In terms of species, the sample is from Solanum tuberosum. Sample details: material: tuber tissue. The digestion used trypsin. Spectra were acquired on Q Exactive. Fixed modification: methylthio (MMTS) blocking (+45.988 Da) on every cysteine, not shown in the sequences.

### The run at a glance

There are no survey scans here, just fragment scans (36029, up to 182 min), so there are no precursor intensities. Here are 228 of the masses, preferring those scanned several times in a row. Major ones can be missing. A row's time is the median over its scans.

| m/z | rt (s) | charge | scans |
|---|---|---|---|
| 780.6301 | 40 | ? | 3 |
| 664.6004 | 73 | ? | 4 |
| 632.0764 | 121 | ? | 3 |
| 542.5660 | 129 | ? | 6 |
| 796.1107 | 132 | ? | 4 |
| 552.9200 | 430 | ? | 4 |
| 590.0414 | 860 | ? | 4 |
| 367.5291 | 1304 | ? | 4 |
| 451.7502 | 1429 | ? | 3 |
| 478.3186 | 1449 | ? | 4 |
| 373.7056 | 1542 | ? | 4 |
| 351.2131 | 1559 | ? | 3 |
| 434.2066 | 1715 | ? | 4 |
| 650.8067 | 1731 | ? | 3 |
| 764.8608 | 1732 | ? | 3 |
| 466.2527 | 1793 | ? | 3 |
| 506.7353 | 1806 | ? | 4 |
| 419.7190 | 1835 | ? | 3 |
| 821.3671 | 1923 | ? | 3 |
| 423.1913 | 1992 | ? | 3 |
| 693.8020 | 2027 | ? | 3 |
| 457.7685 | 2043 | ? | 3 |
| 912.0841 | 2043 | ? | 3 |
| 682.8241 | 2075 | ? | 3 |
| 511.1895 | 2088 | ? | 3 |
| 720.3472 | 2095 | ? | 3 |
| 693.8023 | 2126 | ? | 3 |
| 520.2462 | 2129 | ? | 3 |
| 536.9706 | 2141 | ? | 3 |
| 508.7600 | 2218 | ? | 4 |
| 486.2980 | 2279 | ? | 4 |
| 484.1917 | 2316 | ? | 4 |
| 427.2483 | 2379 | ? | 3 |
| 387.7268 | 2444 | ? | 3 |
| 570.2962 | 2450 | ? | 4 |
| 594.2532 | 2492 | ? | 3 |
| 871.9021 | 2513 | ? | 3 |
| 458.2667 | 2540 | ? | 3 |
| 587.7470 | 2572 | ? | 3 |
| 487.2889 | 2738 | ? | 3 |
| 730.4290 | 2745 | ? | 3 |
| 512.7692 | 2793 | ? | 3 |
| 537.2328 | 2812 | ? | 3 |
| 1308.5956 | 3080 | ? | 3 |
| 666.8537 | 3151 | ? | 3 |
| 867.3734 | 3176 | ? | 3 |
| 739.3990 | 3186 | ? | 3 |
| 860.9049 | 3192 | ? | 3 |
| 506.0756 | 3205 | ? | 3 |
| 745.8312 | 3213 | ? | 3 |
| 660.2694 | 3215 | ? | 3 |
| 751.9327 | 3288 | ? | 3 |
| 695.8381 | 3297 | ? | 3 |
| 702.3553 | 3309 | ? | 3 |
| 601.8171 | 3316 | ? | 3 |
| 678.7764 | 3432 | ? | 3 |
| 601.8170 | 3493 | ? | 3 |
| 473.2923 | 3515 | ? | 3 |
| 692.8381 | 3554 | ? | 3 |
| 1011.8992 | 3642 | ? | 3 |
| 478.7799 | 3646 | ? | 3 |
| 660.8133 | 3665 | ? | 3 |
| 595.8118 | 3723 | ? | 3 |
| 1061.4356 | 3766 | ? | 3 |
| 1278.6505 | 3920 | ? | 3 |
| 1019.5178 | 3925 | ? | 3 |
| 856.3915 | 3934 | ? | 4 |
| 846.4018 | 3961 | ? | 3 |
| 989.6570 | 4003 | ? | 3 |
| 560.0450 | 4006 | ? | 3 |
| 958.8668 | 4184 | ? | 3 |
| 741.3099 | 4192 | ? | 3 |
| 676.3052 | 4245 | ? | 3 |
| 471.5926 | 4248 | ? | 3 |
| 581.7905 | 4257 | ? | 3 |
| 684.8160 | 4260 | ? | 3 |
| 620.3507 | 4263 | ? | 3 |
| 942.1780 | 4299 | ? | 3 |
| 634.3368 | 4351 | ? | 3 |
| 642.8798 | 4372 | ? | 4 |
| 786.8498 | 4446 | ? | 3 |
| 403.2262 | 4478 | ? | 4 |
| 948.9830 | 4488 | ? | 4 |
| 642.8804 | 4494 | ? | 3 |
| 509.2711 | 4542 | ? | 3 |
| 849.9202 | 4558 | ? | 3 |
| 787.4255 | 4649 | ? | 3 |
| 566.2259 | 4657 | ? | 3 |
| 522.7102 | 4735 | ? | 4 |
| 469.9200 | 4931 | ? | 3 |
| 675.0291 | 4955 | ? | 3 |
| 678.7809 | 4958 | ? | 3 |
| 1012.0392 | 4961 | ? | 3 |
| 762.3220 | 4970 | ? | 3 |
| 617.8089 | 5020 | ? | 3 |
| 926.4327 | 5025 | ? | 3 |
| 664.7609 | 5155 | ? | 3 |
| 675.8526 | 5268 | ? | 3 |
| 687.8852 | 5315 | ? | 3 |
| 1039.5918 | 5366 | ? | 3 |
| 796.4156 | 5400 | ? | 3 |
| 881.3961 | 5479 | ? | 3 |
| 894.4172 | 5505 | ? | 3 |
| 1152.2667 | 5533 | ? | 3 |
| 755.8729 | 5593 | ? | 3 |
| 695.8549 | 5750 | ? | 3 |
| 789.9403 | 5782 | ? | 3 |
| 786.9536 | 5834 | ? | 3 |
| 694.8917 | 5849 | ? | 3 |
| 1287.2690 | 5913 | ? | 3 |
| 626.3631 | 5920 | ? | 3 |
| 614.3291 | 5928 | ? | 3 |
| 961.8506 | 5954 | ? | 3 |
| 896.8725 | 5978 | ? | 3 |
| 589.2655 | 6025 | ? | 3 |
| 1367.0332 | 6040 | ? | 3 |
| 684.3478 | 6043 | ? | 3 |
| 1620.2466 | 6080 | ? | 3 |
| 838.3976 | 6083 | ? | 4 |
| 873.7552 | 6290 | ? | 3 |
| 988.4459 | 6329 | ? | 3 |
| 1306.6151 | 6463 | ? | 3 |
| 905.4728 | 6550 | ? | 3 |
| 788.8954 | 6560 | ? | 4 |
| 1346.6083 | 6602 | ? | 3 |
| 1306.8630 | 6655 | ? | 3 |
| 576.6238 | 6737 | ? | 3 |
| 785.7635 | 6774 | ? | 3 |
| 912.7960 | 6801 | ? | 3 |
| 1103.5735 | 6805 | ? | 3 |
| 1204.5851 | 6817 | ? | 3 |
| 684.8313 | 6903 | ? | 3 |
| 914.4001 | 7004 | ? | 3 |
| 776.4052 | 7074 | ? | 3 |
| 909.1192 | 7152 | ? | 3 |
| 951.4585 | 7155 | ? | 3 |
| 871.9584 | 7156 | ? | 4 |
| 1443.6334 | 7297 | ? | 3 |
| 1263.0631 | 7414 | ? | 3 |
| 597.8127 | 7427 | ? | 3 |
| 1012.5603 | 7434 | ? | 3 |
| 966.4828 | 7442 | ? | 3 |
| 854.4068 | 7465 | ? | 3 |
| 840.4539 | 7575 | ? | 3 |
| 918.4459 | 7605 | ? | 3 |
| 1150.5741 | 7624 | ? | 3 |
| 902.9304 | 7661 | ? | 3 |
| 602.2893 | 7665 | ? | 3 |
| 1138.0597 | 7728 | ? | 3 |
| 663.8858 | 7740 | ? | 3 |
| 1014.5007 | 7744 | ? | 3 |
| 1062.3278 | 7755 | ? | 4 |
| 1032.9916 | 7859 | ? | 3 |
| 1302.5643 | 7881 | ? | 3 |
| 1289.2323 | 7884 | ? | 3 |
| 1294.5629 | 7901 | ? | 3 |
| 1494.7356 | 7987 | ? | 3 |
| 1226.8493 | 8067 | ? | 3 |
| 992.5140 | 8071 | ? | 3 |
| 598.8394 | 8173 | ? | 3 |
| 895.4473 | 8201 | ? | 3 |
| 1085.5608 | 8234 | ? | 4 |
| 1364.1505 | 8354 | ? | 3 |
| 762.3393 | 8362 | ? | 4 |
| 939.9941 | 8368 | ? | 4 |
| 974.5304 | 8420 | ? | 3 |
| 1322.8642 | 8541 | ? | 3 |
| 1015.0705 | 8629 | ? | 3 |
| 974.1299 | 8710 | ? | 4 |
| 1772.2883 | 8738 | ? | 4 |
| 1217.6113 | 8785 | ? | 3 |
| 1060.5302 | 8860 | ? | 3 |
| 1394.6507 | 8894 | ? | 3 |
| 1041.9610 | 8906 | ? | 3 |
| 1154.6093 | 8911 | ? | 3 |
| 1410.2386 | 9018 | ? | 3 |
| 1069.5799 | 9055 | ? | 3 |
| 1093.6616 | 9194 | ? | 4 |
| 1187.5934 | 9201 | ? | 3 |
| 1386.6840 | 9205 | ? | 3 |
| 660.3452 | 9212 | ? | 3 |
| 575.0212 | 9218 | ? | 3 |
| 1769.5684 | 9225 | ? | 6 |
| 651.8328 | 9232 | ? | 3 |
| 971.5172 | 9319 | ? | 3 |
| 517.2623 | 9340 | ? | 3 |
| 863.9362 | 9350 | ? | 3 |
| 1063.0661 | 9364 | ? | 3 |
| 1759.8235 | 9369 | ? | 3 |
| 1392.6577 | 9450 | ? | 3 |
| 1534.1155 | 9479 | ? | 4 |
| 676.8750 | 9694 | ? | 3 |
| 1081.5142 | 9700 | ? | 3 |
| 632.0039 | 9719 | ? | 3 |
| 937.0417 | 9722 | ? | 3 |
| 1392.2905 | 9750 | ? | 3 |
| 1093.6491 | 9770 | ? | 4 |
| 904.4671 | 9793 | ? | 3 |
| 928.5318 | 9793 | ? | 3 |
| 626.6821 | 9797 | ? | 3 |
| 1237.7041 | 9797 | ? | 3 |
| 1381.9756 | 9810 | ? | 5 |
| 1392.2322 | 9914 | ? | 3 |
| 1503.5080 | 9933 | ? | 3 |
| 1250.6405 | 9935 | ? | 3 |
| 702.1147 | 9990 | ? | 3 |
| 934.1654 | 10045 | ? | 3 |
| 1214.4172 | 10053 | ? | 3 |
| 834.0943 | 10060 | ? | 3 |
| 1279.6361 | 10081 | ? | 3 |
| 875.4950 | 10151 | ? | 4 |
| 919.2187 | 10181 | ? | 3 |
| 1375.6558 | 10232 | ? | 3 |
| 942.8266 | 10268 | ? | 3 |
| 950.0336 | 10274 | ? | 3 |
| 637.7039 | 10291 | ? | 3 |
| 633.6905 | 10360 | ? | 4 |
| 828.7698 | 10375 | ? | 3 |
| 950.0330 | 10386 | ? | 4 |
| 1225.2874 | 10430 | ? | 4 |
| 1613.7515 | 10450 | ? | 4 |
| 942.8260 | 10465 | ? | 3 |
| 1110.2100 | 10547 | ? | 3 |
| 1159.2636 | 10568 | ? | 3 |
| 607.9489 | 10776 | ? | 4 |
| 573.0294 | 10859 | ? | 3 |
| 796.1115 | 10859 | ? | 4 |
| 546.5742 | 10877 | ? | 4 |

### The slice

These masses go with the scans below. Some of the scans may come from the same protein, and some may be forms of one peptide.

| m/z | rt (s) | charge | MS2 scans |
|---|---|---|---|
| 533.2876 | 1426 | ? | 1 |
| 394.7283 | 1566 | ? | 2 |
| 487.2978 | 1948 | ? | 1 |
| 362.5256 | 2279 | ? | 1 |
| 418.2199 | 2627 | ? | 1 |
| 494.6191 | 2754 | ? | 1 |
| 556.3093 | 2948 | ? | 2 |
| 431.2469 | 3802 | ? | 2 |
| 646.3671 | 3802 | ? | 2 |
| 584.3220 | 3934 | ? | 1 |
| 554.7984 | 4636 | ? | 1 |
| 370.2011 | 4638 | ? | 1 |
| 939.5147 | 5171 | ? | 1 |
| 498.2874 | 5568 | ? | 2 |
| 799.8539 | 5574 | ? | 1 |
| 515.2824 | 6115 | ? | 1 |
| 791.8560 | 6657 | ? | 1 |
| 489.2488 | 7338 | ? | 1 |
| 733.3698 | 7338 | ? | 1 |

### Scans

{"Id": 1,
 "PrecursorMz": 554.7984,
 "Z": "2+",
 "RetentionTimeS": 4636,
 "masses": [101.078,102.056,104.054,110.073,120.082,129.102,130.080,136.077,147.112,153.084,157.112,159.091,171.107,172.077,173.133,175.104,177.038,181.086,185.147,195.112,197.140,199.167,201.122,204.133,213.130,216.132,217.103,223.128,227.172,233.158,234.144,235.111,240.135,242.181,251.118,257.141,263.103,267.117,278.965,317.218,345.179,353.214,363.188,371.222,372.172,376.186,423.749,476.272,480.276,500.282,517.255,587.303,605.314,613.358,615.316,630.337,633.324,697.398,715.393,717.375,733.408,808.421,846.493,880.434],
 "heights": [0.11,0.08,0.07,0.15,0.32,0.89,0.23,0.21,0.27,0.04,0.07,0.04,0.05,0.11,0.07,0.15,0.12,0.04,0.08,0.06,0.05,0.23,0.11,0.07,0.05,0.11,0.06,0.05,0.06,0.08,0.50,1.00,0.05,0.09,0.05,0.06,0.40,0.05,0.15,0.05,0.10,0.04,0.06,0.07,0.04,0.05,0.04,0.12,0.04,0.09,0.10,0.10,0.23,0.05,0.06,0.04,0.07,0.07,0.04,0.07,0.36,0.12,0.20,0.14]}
Assignments:
y(1): 147.112
y(2): 234.144
y(3): 363.188
y(4): 476.272
y(5): 605.314
y(6): 733.408
y(7): 846.493
y(7)²⁺: 423.749
b(2): 263.103
b(3): 376.186
b(5): 633.324
y(1)-H2O: 129.102
y(2)-H2O: 216.132
y(3)-H2O: 345.179
y(5)-H2O: 587.303
y(6)-H2O: 715.393
b(5)-H2O: 615.316
Imm-E: 102.056
Imm-F: 120.082
Hits: {"DFLKELESK": 0.99}
Source protein: Lactoylglutathione lyase (LOC102599485, M1BCZ9)

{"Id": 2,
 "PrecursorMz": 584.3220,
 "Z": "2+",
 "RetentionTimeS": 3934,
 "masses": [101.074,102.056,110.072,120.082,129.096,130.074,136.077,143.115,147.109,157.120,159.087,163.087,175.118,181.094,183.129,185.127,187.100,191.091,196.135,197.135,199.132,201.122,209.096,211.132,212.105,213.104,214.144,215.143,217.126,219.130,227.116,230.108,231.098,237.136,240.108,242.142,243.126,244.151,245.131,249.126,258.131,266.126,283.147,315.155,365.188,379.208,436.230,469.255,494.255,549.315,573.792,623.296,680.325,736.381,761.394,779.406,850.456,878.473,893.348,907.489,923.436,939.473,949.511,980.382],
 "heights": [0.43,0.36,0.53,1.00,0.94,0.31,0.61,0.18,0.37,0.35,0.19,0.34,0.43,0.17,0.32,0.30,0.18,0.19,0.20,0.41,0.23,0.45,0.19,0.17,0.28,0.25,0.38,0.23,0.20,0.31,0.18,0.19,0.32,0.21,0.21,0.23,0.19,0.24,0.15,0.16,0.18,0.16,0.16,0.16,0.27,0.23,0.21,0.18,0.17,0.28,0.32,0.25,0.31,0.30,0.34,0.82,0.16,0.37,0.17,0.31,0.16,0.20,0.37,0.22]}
Assignments: no ion series assigned
Hits: no reliable match

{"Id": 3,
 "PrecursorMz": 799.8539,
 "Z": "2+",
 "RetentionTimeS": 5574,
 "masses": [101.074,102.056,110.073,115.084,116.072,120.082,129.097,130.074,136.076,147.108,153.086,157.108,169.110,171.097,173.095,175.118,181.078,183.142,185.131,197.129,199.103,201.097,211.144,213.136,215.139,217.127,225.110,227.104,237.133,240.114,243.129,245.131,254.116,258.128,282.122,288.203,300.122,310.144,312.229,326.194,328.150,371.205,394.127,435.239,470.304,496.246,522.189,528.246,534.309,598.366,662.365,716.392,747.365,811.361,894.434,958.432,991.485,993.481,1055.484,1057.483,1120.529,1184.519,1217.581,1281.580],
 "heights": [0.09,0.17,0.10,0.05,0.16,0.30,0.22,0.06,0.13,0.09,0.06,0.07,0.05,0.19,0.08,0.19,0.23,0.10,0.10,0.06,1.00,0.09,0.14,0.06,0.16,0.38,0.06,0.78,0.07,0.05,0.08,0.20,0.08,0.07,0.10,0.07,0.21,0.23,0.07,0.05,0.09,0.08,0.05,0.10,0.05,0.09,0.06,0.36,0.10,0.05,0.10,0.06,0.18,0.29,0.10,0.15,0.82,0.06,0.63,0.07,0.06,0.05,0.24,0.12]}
Assignments:
y(1): 175.118
y(2): 288.203
y(3): 435.239
y(4): 534.309
y(5): 662.365
y(6): 811.361
y(7): 958.432
y(8): 1055.484
y(8)²⁺: 528.246
y(9): 1184.519
y(10): 1281.580
y(1)-H2O: 157.108
y(5)-CH4SO: 598.366
y(6)-CH4SO: 747.365
y(7)-CH4SO: 894.434
y(8)-CH4SO: 991.485
y(8)-CH4SO²⁺: 496.246
y(9)-CH4SO: 1120.529
y(10)-CH4SO: 1217.581
b(3)-H2O: 300.122
a(1): 102.056
internal TPE: 328.150
internal PFC: 394.127
Imm-F: 120.082
Hits: {"ESTPEPFCQVM[Oxidation]LR": 0.99}
Source protein: Lactoylglutathione lyase (LOC102599485, M1BCZ9)

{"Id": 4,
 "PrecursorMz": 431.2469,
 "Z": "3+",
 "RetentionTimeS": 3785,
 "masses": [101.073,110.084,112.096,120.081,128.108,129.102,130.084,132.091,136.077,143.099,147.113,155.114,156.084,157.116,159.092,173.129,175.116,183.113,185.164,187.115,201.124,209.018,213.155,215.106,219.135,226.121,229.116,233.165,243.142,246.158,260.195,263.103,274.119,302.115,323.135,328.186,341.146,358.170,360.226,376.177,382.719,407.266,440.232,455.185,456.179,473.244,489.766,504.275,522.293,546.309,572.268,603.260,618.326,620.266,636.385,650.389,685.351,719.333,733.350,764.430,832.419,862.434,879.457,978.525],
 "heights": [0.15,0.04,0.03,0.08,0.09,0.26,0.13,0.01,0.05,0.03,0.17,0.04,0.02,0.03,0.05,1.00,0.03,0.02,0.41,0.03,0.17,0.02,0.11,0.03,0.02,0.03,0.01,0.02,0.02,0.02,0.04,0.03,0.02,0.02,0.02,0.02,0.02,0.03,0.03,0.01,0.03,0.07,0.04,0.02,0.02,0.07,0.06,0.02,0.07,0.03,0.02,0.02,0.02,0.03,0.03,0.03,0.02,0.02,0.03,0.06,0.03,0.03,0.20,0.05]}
Assignments:
y(1): 147.113
y(2): 260.195
y(3): 407.266
y(4): 522.293
y(5): 650.389
y(6): 764.430
y(6)²⁺: 382.719
y(7): 879.457
y(7)²⁺: 440.232
y(8): 978.525
y(8)²⁺: 489.766
y(9)²⁺: 546.309
b(2): 201.124
y(1)-H2O: 129.102
y(1)-NH3: 130.084
y(7)-NH3: 862.434
b(2)-H2O: 183.113
a(2): 173.129
internal DF: 263.103
internal LVD: 328.186
internal DNK: 358.170
Imm-F: 120.081
Hits: {"TVLVDNKDFLK": 0.99}
Source protein: Lactoylglutathione lyase (LOC102599485, M1BCZ9)

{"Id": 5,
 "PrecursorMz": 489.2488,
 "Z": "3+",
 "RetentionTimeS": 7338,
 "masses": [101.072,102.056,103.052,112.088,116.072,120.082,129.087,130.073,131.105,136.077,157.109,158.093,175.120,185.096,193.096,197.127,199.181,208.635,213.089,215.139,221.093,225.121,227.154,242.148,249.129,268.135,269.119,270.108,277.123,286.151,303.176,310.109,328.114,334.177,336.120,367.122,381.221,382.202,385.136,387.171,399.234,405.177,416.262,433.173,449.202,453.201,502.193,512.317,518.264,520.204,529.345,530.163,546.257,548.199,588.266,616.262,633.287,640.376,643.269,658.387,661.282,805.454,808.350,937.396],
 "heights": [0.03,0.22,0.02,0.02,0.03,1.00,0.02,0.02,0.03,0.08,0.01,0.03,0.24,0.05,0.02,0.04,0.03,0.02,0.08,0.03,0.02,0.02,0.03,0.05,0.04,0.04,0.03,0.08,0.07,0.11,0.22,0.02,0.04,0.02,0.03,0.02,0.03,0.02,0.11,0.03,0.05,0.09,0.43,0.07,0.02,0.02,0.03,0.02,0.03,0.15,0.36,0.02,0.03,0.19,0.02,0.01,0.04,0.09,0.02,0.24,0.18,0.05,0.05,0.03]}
Assignments:
y(1): 175.120
y(2): 303.176
y(3): 416.262
y(3)²⁺: 208.635
y(4): 529.345
y(5): 658.387
y(6): 805.454
b(2): 213.089
b(3): 328.114
b(4): 385.136
b(5): 548.199
b(6): 661.282
b(7): 808.350
b(8): 937.396
y(1)-H2O: 157.109
y(1)-NH3: 158.093
y(2)-NH3: 286.151
y(3)-NH3: 399.234
y(4)-NH3: 512.317
y(5)-H2O: 640.376
b(3)-H2O: 310.109
b(4)-H2O: 367.122
b(6)-H2O: 643.269
a(5): 520.204
a(6): 633.287
internal GY-CO: 193.096
internal GY: 221.093
internal LQ: 242.148
internal PDG: 270.108
internal GYL: 334.177
internal DGY: 336.120
internal PDGY: 433.173
internal DGYL: 449.202
internal PDGYL: 546.257
Imm-Q: 101.072
Imm-E: 102.056
Imm-R-NH3: 112.088
Imm-F: 120.082
Imm-Y: 136.077
Hits: {"DPDGYLFEILQR": 0.99}
Source protein: Lactoylglutathione lyase (LOC102599485, M1BCZ9)

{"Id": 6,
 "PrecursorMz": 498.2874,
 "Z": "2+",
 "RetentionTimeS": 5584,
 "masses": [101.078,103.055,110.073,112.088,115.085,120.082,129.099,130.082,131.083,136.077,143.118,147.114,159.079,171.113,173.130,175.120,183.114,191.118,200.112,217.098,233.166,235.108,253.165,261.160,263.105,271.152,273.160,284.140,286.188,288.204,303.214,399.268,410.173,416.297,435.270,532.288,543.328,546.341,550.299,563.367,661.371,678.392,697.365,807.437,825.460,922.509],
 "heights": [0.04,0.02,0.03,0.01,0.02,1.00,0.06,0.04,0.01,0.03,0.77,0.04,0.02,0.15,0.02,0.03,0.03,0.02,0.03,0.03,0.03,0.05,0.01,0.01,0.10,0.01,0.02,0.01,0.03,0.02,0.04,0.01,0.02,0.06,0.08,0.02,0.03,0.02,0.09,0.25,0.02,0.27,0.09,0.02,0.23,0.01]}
Assignments:
y(1): 175.120
y(2): 303.214
y(5): 678.392
y(6): 825.460
b(2): 171.113
y(2)-NH3: 286.188
y(5)-NH3: 661.371
a(2): 143.118
Imm-R-NH3: 112.088
Imm-F: 120.082
Hits: {"VAFEFVKR": 0.35}
Source protein: dolichyl-phosphate beta-glucosyltransferase (KY290_025699, A0ABQ7UUA5), if the peptide is right

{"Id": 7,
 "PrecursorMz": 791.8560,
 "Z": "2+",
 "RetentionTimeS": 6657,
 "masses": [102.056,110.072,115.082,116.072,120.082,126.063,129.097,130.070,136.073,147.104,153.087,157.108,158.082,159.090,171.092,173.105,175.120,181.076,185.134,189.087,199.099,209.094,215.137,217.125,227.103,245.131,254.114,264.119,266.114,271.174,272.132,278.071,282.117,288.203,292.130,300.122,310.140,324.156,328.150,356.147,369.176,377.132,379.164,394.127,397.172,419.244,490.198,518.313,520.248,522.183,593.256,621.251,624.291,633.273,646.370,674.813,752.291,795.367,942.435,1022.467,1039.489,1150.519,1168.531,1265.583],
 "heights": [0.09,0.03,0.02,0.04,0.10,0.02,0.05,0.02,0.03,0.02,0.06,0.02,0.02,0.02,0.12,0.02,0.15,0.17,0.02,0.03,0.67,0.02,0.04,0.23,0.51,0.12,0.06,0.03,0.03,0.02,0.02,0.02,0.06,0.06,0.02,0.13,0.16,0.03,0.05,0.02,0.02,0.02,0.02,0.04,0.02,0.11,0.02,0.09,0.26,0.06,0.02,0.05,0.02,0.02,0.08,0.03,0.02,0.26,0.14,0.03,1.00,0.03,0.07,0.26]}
Against scan 3, this peptide measures about 16.00 Da lighter. The peaks in common include scan 3's y(1) and y(2). Shifted by that mass: that scan's y(3) to 419.244, y(4) to 518.313, y(5) to 646.370, y(6) to 795.367, y(7) to 942.435.
Assignments:
y(1): 175.120
y(2): 288.203
y(3): 419.244
y(4): 518.313
y(5): 646.370
y(6): 795.367
y(7): 942.435
y(8): 1039.489
y(8)²⁺: 520.248
y(9): 1168.531
y(10): 1265.583
y(1)-H2O: 157.108
y(2)-NH3: 271.174
y(8)-NH3: 1022.467
y(9)-H2O: 1150.519
y(10)-H2O²⁺: 624.291
y(11)-H2O²⁺: 674.813
b(3)-H2O: 300.122
b(4)-H2O: 397.172
a(1): 102.056
a(2): 189.087
internal PE: 227.103
internal PF: 245.131
internal TPE-H2O: 310.140
internal PEP: 324.156
internal TPE: 328.150
internal CQV: 377.132
internal PFC: 394.127
internal PFCQ: 522.183
internal PFCQV: 621.251
internal PFCQVM: 752.291
Imm-F: 120.082
Hits: {"ESTPEPFCQVMLR": 0.99}
Source protein: Lactoylglutathione lyase (LOC102599485, M1BCZ9)

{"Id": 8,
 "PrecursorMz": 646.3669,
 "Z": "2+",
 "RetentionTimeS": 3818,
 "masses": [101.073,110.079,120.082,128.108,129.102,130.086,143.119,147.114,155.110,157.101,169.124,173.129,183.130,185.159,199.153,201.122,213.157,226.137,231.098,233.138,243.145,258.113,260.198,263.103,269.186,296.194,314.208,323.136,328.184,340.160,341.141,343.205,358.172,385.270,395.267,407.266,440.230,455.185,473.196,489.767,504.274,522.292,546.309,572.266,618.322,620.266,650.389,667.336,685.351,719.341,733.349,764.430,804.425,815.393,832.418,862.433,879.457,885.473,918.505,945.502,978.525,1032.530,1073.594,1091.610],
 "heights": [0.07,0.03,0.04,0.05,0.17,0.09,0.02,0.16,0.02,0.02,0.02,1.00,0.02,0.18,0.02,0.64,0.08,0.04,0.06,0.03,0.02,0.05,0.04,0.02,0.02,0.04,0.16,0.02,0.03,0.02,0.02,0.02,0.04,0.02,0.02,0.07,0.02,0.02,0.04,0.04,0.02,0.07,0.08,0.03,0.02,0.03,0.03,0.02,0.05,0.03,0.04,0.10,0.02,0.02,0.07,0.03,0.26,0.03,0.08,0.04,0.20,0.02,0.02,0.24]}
The same neutral mass as scan 4, at another charge. The peaks in common include scan 4's y(4), y(5), y(6), y(7), y(7)²⁺, y(8), y(8)²⁺ and y(9)²⁺.
Assignments:
y(1): 147.114
y(2): 260.198
y(3): 407.266
y(4): 522.292
y(5): 650.389
y(6): 764.430
y(7): 879.457
y(7)²⁺: 440.230
y(8): 978.525
y(8)²⁺: 489.767
y(9): 1091.610
y(9)²⁺: 546.309
b(2): 201.122
b(3): 314.208
b(8): 885.473
b(9): 1032.530
y(1)-H2O: 129.102
y(1)-NH3: 130.086
y(7)-NH3: 862.433
y(9)-H2O: 1073.594
b(3)-H2O: 296.194
b(4)-H2O: 395.267
a(2): 173.129
internal NK: 243.145
internal DF: 263.103
internal DNK: 358.172
internal DNKD: 473.196
Imm-F: 120.082
Hits: {"TVLVDNKDFLK": 0.99}
Source protein: Lactoylglutathione lyase (LOC102599485, M1BCZ9)

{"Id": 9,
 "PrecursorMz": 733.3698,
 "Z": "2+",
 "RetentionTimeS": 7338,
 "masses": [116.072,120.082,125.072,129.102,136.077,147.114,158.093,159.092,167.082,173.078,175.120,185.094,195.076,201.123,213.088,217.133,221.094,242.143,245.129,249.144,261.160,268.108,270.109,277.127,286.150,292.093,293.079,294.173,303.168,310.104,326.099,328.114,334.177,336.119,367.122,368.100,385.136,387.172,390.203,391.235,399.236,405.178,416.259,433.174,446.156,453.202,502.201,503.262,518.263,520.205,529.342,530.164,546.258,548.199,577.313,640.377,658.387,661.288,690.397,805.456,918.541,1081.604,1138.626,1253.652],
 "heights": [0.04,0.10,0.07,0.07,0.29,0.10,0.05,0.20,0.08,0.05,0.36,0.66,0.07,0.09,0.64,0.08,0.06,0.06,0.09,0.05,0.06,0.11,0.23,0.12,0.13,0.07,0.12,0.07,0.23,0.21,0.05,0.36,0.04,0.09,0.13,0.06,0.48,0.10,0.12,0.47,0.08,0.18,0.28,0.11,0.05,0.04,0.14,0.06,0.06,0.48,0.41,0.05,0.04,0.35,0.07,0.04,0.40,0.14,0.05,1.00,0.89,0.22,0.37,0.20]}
The same neutral mass as scan 5, at another charge and at about the same time. Shared peaks include scan 5's b(4), b(5), b(6), y(1), y(3), y(4), y(5) and y(6).
Assignments:
y(1): 175.120
y(3): 416.259
y(4): 529.342
y(5): 658.387
y(6): 805.456
y(7): 918.541
y(8): 1081.604
y(9): 1138.626
y(10): 1253.652
b(2): 213.088
b(3): 328.114
b(4): 385.136
b(5): 548.199
b(6): 661.288
y(1)-NH3: 158.093
y(2)-NH3: 286.150
y(3)-NH3: 399.236
y(5)-H2O: 640.377
b(2)-H2O: 195.076
b(3)-H2O: 310.104
b(4)-H2O: 367.122
a(2): 185.094
a(5): 520.205
internal GY: 221.094
internal LF: 261.160
internal PDG: 270.109
internal GYL: 334.177
internal DGY: 336.119
internal LFE: 390.203
internal PDGY: 433.174
internal PDGYL: 546.258
Imm-F: 120.082
Imm-Y: 136.077
Hits: {"DPDGYLFEILQR": 0.99}
Source protein: Lactoylglutathione lyase (LOC102599485, M1BCZ9)

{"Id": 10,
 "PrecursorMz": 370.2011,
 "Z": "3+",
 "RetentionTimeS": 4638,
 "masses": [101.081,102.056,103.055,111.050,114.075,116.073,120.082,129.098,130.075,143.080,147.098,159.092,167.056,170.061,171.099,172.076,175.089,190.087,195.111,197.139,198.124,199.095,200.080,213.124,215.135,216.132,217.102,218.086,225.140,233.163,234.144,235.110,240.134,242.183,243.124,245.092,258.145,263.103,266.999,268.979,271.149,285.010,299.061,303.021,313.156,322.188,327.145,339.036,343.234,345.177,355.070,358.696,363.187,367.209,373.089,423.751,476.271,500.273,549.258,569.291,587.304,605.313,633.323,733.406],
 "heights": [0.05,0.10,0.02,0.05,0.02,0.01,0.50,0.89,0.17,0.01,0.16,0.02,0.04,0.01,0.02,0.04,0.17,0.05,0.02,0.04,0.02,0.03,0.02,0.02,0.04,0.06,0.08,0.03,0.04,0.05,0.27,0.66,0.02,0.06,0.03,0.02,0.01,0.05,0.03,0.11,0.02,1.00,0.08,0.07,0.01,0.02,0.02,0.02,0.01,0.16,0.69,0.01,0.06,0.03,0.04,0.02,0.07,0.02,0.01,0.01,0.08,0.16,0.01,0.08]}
The same neutral mass as scan 1, in a different charge state and at about the same time. Shared peaks include that scan's b(2), b(5), y(2), y(3), y(4), y(5), y(6) and y(7)²⁺.
Assignments:
y(2): 234.144
y(3): 363.187
y(4): 476.271
y(5): 605.313
y(6): 733.406
y(6)²⁺: 367.209
y(7)²⁺: 423.751
b(2): 263.103
b(5): 633.323
y(2)-H2O: 216.132
y(3)-H2O: 345.177
y(5)-H2O: 587.304
y(6)-NH3²⁺: 358.696
b(2)-H2O: 245.092
a(2): 235.110
internal KELE: 500.273
Imm-E: 102.056
Imm-F: 120.082
Hits: {"DFLKELESK": 0.99}
Source protein: Lactoylglutathione lyase (LOC102599485, M1BCZ9)

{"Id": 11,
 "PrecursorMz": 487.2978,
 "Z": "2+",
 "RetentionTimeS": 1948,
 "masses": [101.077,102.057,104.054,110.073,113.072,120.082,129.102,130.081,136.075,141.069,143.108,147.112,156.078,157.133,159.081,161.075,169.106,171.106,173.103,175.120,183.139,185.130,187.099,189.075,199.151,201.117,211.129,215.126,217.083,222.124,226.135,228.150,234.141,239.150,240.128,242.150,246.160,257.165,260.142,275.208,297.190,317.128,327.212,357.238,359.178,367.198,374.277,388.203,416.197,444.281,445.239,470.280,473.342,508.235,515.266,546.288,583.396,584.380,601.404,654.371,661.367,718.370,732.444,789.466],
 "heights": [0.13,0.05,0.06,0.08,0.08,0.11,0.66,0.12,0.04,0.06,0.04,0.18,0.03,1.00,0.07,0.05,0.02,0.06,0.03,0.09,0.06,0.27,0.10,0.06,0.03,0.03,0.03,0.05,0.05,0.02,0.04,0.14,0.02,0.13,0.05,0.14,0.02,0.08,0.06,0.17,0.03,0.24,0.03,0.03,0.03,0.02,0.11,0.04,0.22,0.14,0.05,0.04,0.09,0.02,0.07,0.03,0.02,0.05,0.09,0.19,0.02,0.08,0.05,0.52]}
Assignments:
y(1): 147.112
y(2): 275.208
y(3): 374.277
y(4): 473.342
y(5): 601.404
y(6): 732.444
y(7): 789.466
b(2): 185.130
b(3): 242.150
y(1)-H2O: 129.102
y(5)-NH3: 584.380
a(2): 157.133
internal GMQ: 317.128
internal GMQV: 416.197
Imm-M: 104.054
Hits: {"ALGMQVVKK": 0.99}
Source protein: Lactoylglutathione lyase (LOC102599485, M1BCZ9)

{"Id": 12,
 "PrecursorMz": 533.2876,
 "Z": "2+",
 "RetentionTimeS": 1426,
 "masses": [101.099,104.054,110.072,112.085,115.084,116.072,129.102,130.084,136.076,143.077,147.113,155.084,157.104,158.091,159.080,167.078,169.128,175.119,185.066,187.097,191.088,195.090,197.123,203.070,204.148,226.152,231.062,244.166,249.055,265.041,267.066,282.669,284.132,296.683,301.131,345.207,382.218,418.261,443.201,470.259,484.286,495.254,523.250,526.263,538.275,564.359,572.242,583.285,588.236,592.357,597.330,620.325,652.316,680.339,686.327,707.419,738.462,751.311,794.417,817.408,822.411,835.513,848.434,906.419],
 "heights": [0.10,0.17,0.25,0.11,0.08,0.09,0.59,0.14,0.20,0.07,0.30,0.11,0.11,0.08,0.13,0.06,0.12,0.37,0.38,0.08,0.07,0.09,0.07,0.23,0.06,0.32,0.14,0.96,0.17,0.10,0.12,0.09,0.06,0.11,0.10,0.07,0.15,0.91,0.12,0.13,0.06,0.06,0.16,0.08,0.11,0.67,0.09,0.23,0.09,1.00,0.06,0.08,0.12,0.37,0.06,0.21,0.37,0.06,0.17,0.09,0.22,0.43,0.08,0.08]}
Assignments:
y(1): 147.113
y(2): 244.166
y(7): 738.462
y(8): 835.513
y(8)²⁺: 418.261
b(2): 231.062
b(8): 822.411
y(1)-H2O: 129.102
y(1)-NH3: 130.084
a(8): 794.417
internal PGAR: 382.218
internal PGARPI: 592.357
Hits: {"DDPGARPIPK": 0.65}
Source protein: DNA/RNA-binding protein Alba-like domain-containing protein (KY290_028430, A0ABQ7UJR5), if the peptide is right

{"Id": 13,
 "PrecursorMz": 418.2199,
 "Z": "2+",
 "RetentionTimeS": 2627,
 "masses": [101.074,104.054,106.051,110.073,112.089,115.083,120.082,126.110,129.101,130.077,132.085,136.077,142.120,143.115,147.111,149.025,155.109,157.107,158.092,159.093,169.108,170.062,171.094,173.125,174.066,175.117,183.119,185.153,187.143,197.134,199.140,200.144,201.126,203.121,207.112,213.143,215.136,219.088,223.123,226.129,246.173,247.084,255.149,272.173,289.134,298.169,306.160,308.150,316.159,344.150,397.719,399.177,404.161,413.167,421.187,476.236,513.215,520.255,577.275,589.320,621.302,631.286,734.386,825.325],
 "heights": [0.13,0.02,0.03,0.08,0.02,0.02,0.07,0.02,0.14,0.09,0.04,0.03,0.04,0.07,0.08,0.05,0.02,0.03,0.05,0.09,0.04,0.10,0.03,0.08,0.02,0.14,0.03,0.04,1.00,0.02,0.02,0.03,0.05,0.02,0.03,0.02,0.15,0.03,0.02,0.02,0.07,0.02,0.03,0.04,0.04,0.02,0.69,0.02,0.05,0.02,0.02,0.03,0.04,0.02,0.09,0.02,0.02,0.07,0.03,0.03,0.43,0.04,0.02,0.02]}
Assignments:
y(1): 175.117
y(2): 306.160
y(3): 421.187
y(4): 520.255
y(5): 621.302
y(6): 734.386
b(2): 215.136
y(1)-H2O: 157.107
y(1)-NH3: 158.092
y(2)-NH3: 289.134
y(3)-NH3: 404.161
a(2): 187.143
Imm-M: 104.054
Hits: {"TLTVDMR": 0.99}
Source protein: DNA/RNA-binding protein Alba-like domain-containing protein (KY290_028430, A0ABQ7UJR5)

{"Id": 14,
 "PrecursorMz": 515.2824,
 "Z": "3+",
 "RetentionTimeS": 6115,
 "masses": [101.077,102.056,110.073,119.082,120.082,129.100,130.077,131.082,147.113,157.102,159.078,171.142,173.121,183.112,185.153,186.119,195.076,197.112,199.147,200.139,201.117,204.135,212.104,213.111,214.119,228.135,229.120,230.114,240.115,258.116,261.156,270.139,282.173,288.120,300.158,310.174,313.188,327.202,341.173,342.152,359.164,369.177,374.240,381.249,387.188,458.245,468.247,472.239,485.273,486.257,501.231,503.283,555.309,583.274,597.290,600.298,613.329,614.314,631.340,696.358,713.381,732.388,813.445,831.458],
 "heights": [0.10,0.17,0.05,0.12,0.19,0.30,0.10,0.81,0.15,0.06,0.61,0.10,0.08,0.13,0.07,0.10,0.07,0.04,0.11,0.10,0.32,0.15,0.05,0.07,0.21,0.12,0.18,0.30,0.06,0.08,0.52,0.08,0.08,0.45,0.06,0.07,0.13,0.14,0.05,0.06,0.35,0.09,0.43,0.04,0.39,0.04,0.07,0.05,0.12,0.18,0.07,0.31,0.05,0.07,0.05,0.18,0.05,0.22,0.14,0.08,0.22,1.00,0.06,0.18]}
Assignments:
y(1): 147.113
y(2): 204.135
y(3): 261.156
y(3)²⁺: 131.082
y(4): 374.240
y(5): 503.283
y(6): 631.340
y(7): 732.388
y(8): 831.458
b(2): 159.078
b(3): 288.120
b(4): 387.188
b(5): 486.257
b(6): 600.298
b(7): 713.381
y(5)-H2O: 485.273
y(6)-H2O: 613.329
y(6)-NH3: 614.314
y(8)-H2O: 813.445
b(4)-H2O: 369.177
b(5)-H2O: 468.247
b(6)-NH3: 583.274
b(7)-NH3: 696.358
internal NL-CO: 200.139
internal TQ-H2O: 212.104
internal VN: 214.119
internal NL: 228.135
internal EV: 229.120
internal TQ: 230.114
internal AEV: 300.158
internal VVN: 313.188
internal VNL: 327.202
internal TQEL: 472.239
Imm-E: 102.056
Hits: {"SAEVVNLVTQELGGK": 0.99}
Source protein: Lactoylglutathione lyase (LOC102599485, M1BCZ9)

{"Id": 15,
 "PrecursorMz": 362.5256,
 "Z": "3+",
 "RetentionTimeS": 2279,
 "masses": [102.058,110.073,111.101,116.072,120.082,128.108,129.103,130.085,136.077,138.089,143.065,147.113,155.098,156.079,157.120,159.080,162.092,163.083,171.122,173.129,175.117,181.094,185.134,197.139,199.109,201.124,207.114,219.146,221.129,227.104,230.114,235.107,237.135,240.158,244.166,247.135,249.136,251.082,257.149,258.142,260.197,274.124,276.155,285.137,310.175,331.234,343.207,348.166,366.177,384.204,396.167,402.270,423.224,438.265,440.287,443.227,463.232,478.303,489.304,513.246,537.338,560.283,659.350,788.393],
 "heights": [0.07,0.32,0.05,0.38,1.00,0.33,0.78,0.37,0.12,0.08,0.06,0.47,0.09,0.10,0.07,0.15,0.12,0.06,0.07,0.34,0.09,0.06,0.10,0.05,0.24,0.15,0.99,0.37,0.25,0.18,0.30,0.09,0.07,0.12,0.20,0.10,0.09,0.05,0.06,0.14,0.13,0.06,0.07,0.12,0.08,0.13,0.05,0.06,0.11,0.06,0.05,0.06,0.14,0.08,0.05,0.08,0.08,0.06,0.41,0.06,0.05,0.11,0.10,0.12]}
Assignments:
y(1): 147.113
y(2): 276.155
y(3): 423.224
y(4): 560.283
y(5): 659.350
y(6): 788.393
y(7)²⁺: 443.227
b(2): 201.124
y(1)-H2O: 129.103
y(1)-NH3: 130.085
y(2)-H2O: 258.142
a(2): 173.129
internal EVH-H2O: 348.166
internal EVH: 366.177
internal VHF: 384.204
internal PEVH: 463.232
internal EVHF: 513.246
Imm-H: 110.073
Imm-F: 120.082
Hits: {"VTPEVHFEK": 0.99}
Source protein: Acyl carrier protein (KY290_002108, A0ABQ7WPM5)

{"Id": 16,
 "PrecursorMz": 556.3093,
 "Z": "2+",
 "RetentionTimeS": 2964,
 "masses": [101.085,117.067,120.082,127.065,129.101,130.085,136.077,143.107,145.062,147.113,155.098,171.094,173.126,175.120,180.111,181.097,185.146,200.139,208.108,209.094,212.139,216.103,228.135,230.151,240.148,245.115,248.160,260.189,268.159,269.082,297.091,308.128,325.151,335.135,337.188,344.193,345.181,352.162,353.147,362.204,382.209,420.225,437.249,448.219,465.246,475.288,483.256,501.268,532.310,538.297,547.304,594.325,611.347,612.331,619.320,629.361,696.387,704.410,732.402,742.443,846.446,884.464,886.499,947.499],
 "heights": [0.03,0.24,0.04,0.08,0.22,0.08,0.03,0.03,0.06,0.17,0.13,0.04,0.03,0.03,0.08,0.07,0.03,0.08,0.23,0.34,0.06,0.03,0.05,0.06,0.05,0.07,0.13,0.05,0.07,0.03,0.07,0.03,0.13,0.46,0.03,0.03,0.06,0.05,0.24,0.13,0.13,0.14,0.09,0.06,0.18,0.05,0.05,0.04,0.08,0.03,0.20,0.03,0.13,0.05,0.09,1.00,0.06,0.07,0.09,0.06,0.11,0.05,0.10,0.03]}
Assignments:
y(1): 147.113
y(2): 248.160
y(3): 362.204
y(4): 475.288
y(5): 532.310
y(6): 629.361
y(7): 742.443
y(9): 886.499
b(5): 483.256
y(1)-H2O: 129.101
y(1)-NH3: 130.085
y(2)-H2O: 230.151
y(3)-H2O: 344.193
y(3)-NH3: 345.181
y(6)-H2O: 611.347
y(6)-NH3: 612.331
b(2)-H2O: 208.108
b(2)-NH3: 209.094
b(4)-H2O: 352.162
b(4)-NH3: 353.147
b(5)-H2O: 465.246
b(7)-H2O: 619.320
b(8)-H2O: 732.402
b(9)-H2O: 846.446
b(10)-H2O: 947.499
prec-H2O²⁺: 547.304
internal GS-CO: 117.067
internal GS: 145.062
internal LN-CO: 200.139
internal LN: 228.135
internal PGLN: 382.209
Hits: {"QPGSIPGLNTK": 0.99}
Source protein: Lactoylglutathione lyase (LOC102599485, M1BCZ9)

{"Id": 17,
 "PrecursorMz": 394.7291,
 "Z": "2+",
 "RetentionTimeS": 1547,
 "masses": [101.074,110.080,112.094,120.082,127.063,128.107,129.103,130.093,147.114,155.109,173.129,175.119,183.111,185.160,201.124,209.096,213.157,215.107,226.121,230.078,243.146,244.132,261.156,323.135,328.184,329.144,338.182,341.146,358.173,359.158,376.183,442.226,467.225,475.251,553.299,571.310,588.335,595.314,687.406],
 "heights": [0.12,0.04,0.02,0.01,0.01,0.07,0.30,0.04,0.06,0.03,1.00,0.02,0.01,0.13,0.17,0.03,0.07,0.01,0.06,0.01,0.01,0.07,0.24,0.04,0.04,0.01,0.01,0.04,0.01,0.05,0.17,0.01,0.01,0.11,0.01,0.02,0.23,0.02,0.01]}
Compared with scan 4, this peptide measures about 503.28 Da lighter. Shared peaks include that scan's b(2) and y(1). Moved by the same mass: that scan's y(6) to 261.156 (y(2) here), y(7) to 376.183 (y(3) here), y(8) to 475.251 (y(4) here).
Assignments:
y(1): 147.114
y(2): 261.156
y(3): 376.183
y(4): 475.251
y(5): 588.335
y(6): 687.406
b(2): 201.124
y(1)-H2O: 129.103
y(2)-H2O: 243.146
y(2)-NH3: 244.132
y(3)-H2O: 358.173
y(3)-NH3: 359.158
y(5)-NH3: 571.310
b(2)-H2O: 183.111
a(2): 173.129
internal DN: 230.078
internal VDN: 329.144
Hits: {"TVLVDNK": 0.99}
Source protein: Lactoylglutathione lyase (LOC102599485, M1BCZ9)

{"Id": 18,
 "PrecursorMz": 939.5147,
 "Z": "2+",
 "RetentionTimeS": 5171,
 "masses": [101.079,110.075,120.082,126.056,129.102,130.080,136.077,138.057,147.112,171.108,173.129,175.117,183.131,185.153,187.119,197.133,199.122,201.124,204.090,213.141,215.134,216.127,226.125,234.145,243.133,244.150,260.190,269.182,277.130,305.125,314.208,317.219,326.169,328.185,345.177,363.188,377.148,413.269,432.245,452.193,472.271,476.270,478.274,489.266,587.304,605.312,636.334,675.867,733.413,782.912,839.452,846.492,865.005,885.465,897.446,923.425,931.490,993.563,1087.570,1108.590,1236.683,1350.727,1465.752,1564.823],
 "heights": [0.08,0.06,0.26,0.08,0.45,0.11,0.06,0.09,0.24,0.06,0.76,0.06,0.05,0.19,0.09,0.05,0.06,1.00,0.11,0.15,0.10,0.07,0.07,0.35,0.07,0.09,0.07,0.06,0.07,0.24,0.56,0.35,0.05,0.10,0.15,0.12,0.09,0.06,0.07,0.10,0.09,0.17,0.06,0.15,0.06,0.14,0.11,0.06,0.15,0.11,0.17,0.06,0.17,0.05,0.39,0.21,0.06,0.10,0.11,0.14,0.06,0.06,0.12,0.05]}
Compared with scan 8, the neutral mass is about 586.30 Da heavier. Shared peaks include that scan's b(2), b(3), b(8) and y(1). Moved by the same mass: that scan's y(2) to 846.492 (y(7) here), y(3) to 993.563 (y(8) here), y(4) to 1108.590 (y(9) here), y(5) to 1236.683 (y(10) here), y(6) to 1350.727 (y(11) here).
Assignments:
y(1): 147.112
y(2): 234.145
y(3): 363.188
y(4): 476.270
y(5): 605.312
y(6): 733.413
y(7): 846.492
y(8): 993.563
y(9): 1108.590
y(10): 1236.683
y(11): 1350.727
y(11)²⁺: 675.867
y(12): 1465.752
y(13): 1564.823
y(13)²⁺: 782.912
y(14)²⁺: 839.452
b(2): 201.124
b(3): 314.208
b(8): 885.465
y(1)-H2O: 129.102
y(3)-H2O: 345.177
y(5)-H2O: 587.304
a(2): 173.129
internal EL: 243.133
internal LVD: 328.185
Imm-F: 120.082
Hits: {"TVLVDNKDFLKELESK": 0.99}
Source protein: Lactoylglutathione lyase (LOC102599485, M1BCZ9)

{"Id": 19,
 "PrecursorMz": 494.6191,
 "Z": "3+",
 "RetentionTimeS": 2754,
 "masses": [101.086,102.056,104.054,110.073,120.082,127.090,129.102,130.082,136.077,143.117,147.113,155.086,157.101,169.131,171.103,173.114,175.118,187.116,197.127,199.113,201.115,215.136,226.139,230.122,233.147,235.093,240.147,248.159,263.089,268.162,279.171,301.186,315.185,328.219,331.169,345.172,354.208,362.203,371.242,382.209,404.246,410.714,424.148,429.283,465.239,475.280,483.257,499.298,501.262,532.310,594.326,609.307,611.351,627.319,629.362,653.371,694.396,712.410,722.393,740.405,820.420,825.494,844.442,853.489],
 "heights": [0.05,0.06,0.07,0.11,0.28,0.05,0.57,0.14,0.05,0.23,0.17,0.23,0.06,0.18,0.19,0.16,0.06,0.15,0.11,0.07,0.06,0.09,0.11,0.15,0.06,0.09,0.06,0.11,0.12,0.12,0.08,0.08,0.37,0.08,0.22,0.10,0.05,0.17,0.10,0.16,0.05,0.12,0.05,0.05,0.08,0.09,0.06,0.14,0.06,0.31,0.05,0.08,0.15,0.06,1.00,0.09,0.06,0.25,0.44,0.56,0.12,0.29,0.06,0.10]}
Relative to scan 16, this peptide measures about 370.23 Da heavier. The peaks in common include scan 16's y(1), y(2), y(3), y(5) and y(6). Moved by the same mass: scan 16's b(5) to 853.489 (b(8) here).
Assignments:
y(1): 147.113
y(2): 248.159
y(3): 362.203
y(5): 532.310
y(6): 629.362
y(6)²⁺: 315.185
b(2): 215.136
b(3): 371.242
b(4): 499.298
b(6): 653.371
b(7): 740.405
b(8): 853.489
y(1)-H2O: 129.102
y(3)-NH3: 345.172
y(6)-H2O: 611.351
b(2)-H2O: 197.127
b(3)-NH3: 354.208
b(7)-H2O: 722.393
a(7): 712.410
a(8): 825.494
internal PGLN: 382.209
internal PGLNT: 483.257
Hits: {"ITRQPGSIPGLNTK": 0.99}
Source protein: Lactoylglutathione lyase (LOC102599485, M1BCZ9)

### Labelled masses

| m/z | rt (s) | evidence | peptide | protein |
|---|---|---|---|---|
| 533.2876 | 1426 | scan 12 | DDPGARPIPK (uncertain) | DNA/RNA-binding protein Alba-like domain-containing protein (A0ABQ7UJR5), if the peptide is right |
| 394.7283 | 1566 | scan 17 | TVLVDNK | Lactoylglutathione lyase (M1BCZ9) |
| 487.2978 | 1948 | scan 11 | ALGMQVVKK | Lactoylglutathione lyase (M1BCZ9) |
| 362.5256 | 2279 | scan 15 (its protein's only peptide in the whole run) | VTPEVHFEK | Acyl carrier protein (A0ABQ7WPM5) (rests on one peptide) |
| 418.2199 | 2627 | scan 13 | TLTVDMR | DNA/RNA-binding protein Alba-like domain-containing protein (A0ABQ7UJR5) |
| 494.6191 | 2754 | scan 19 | ITRQPGSIPGLNTK | Lactoylglutathione lyase (M1BCZ9) |
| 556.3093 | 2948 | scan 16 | QPGSIPGLNTK | Lactoylglutathione lyase (M1BCZ9) |
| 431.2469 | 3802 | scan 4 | TVLVDNKDFLK | Lactoylglutathione lyase (M1BCZ9) |
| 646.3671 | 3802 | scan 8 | TVLVDNKDFLK | Lactoylglutathione lyase (M1BCZ9) |
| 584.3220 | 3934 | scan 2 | unlabelled | - |
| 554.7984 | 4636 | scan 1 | DFLKELESK | Lactoylglutathione lyase (M1BCZ9) |
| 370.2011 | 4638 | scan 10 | DFLKELESK | Lactoylglutathione lyase (M1BCZ9) |
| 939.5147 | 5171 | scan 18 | TVLVDNKDFLKELESK | Lactoylglutathione lyase (M1BCZ9) |
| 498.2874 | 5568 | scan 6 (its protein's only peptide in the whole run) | VAFEFVKR (only a guess) | dolichyl-phosphate beta-glucosyltransferase (A0ABQ7UUA5), if the peptide is right (rests on one peptide) |
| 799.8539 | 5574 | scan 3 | ESTPEPFCQVM[Oxidation]LR | Lactoylglutathione lyase (M1BCZ9) |
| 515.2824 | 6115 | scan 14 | SAEVVNLVTQELGGK | Lactoylglutathione lyase (M1BCZ9) |
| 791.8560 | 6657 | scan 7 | ESTPEPFCQVMLR | Lactoylglutathione lyase (M1BCZ9) |
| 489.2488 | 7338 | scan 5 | DPDGYLFEILQR | Lactoylglutathione lyase (M1BCZ9) |
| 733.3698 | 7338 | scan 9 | DPDGYLFEILQR | Lactoylglutathione lyase (M1BCZ9) |

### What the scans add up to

- Scans 1, 3, 4, 5, 7, 8, 9, 10, 11, 14, 16, 17, 18 and 19: 10 peptides of Lactoylglutathione lyase (LOC102599485, M1BCZ9). These scans cover residues 137-161, 175-183, 237-265 and 277-292 of its 292 residues.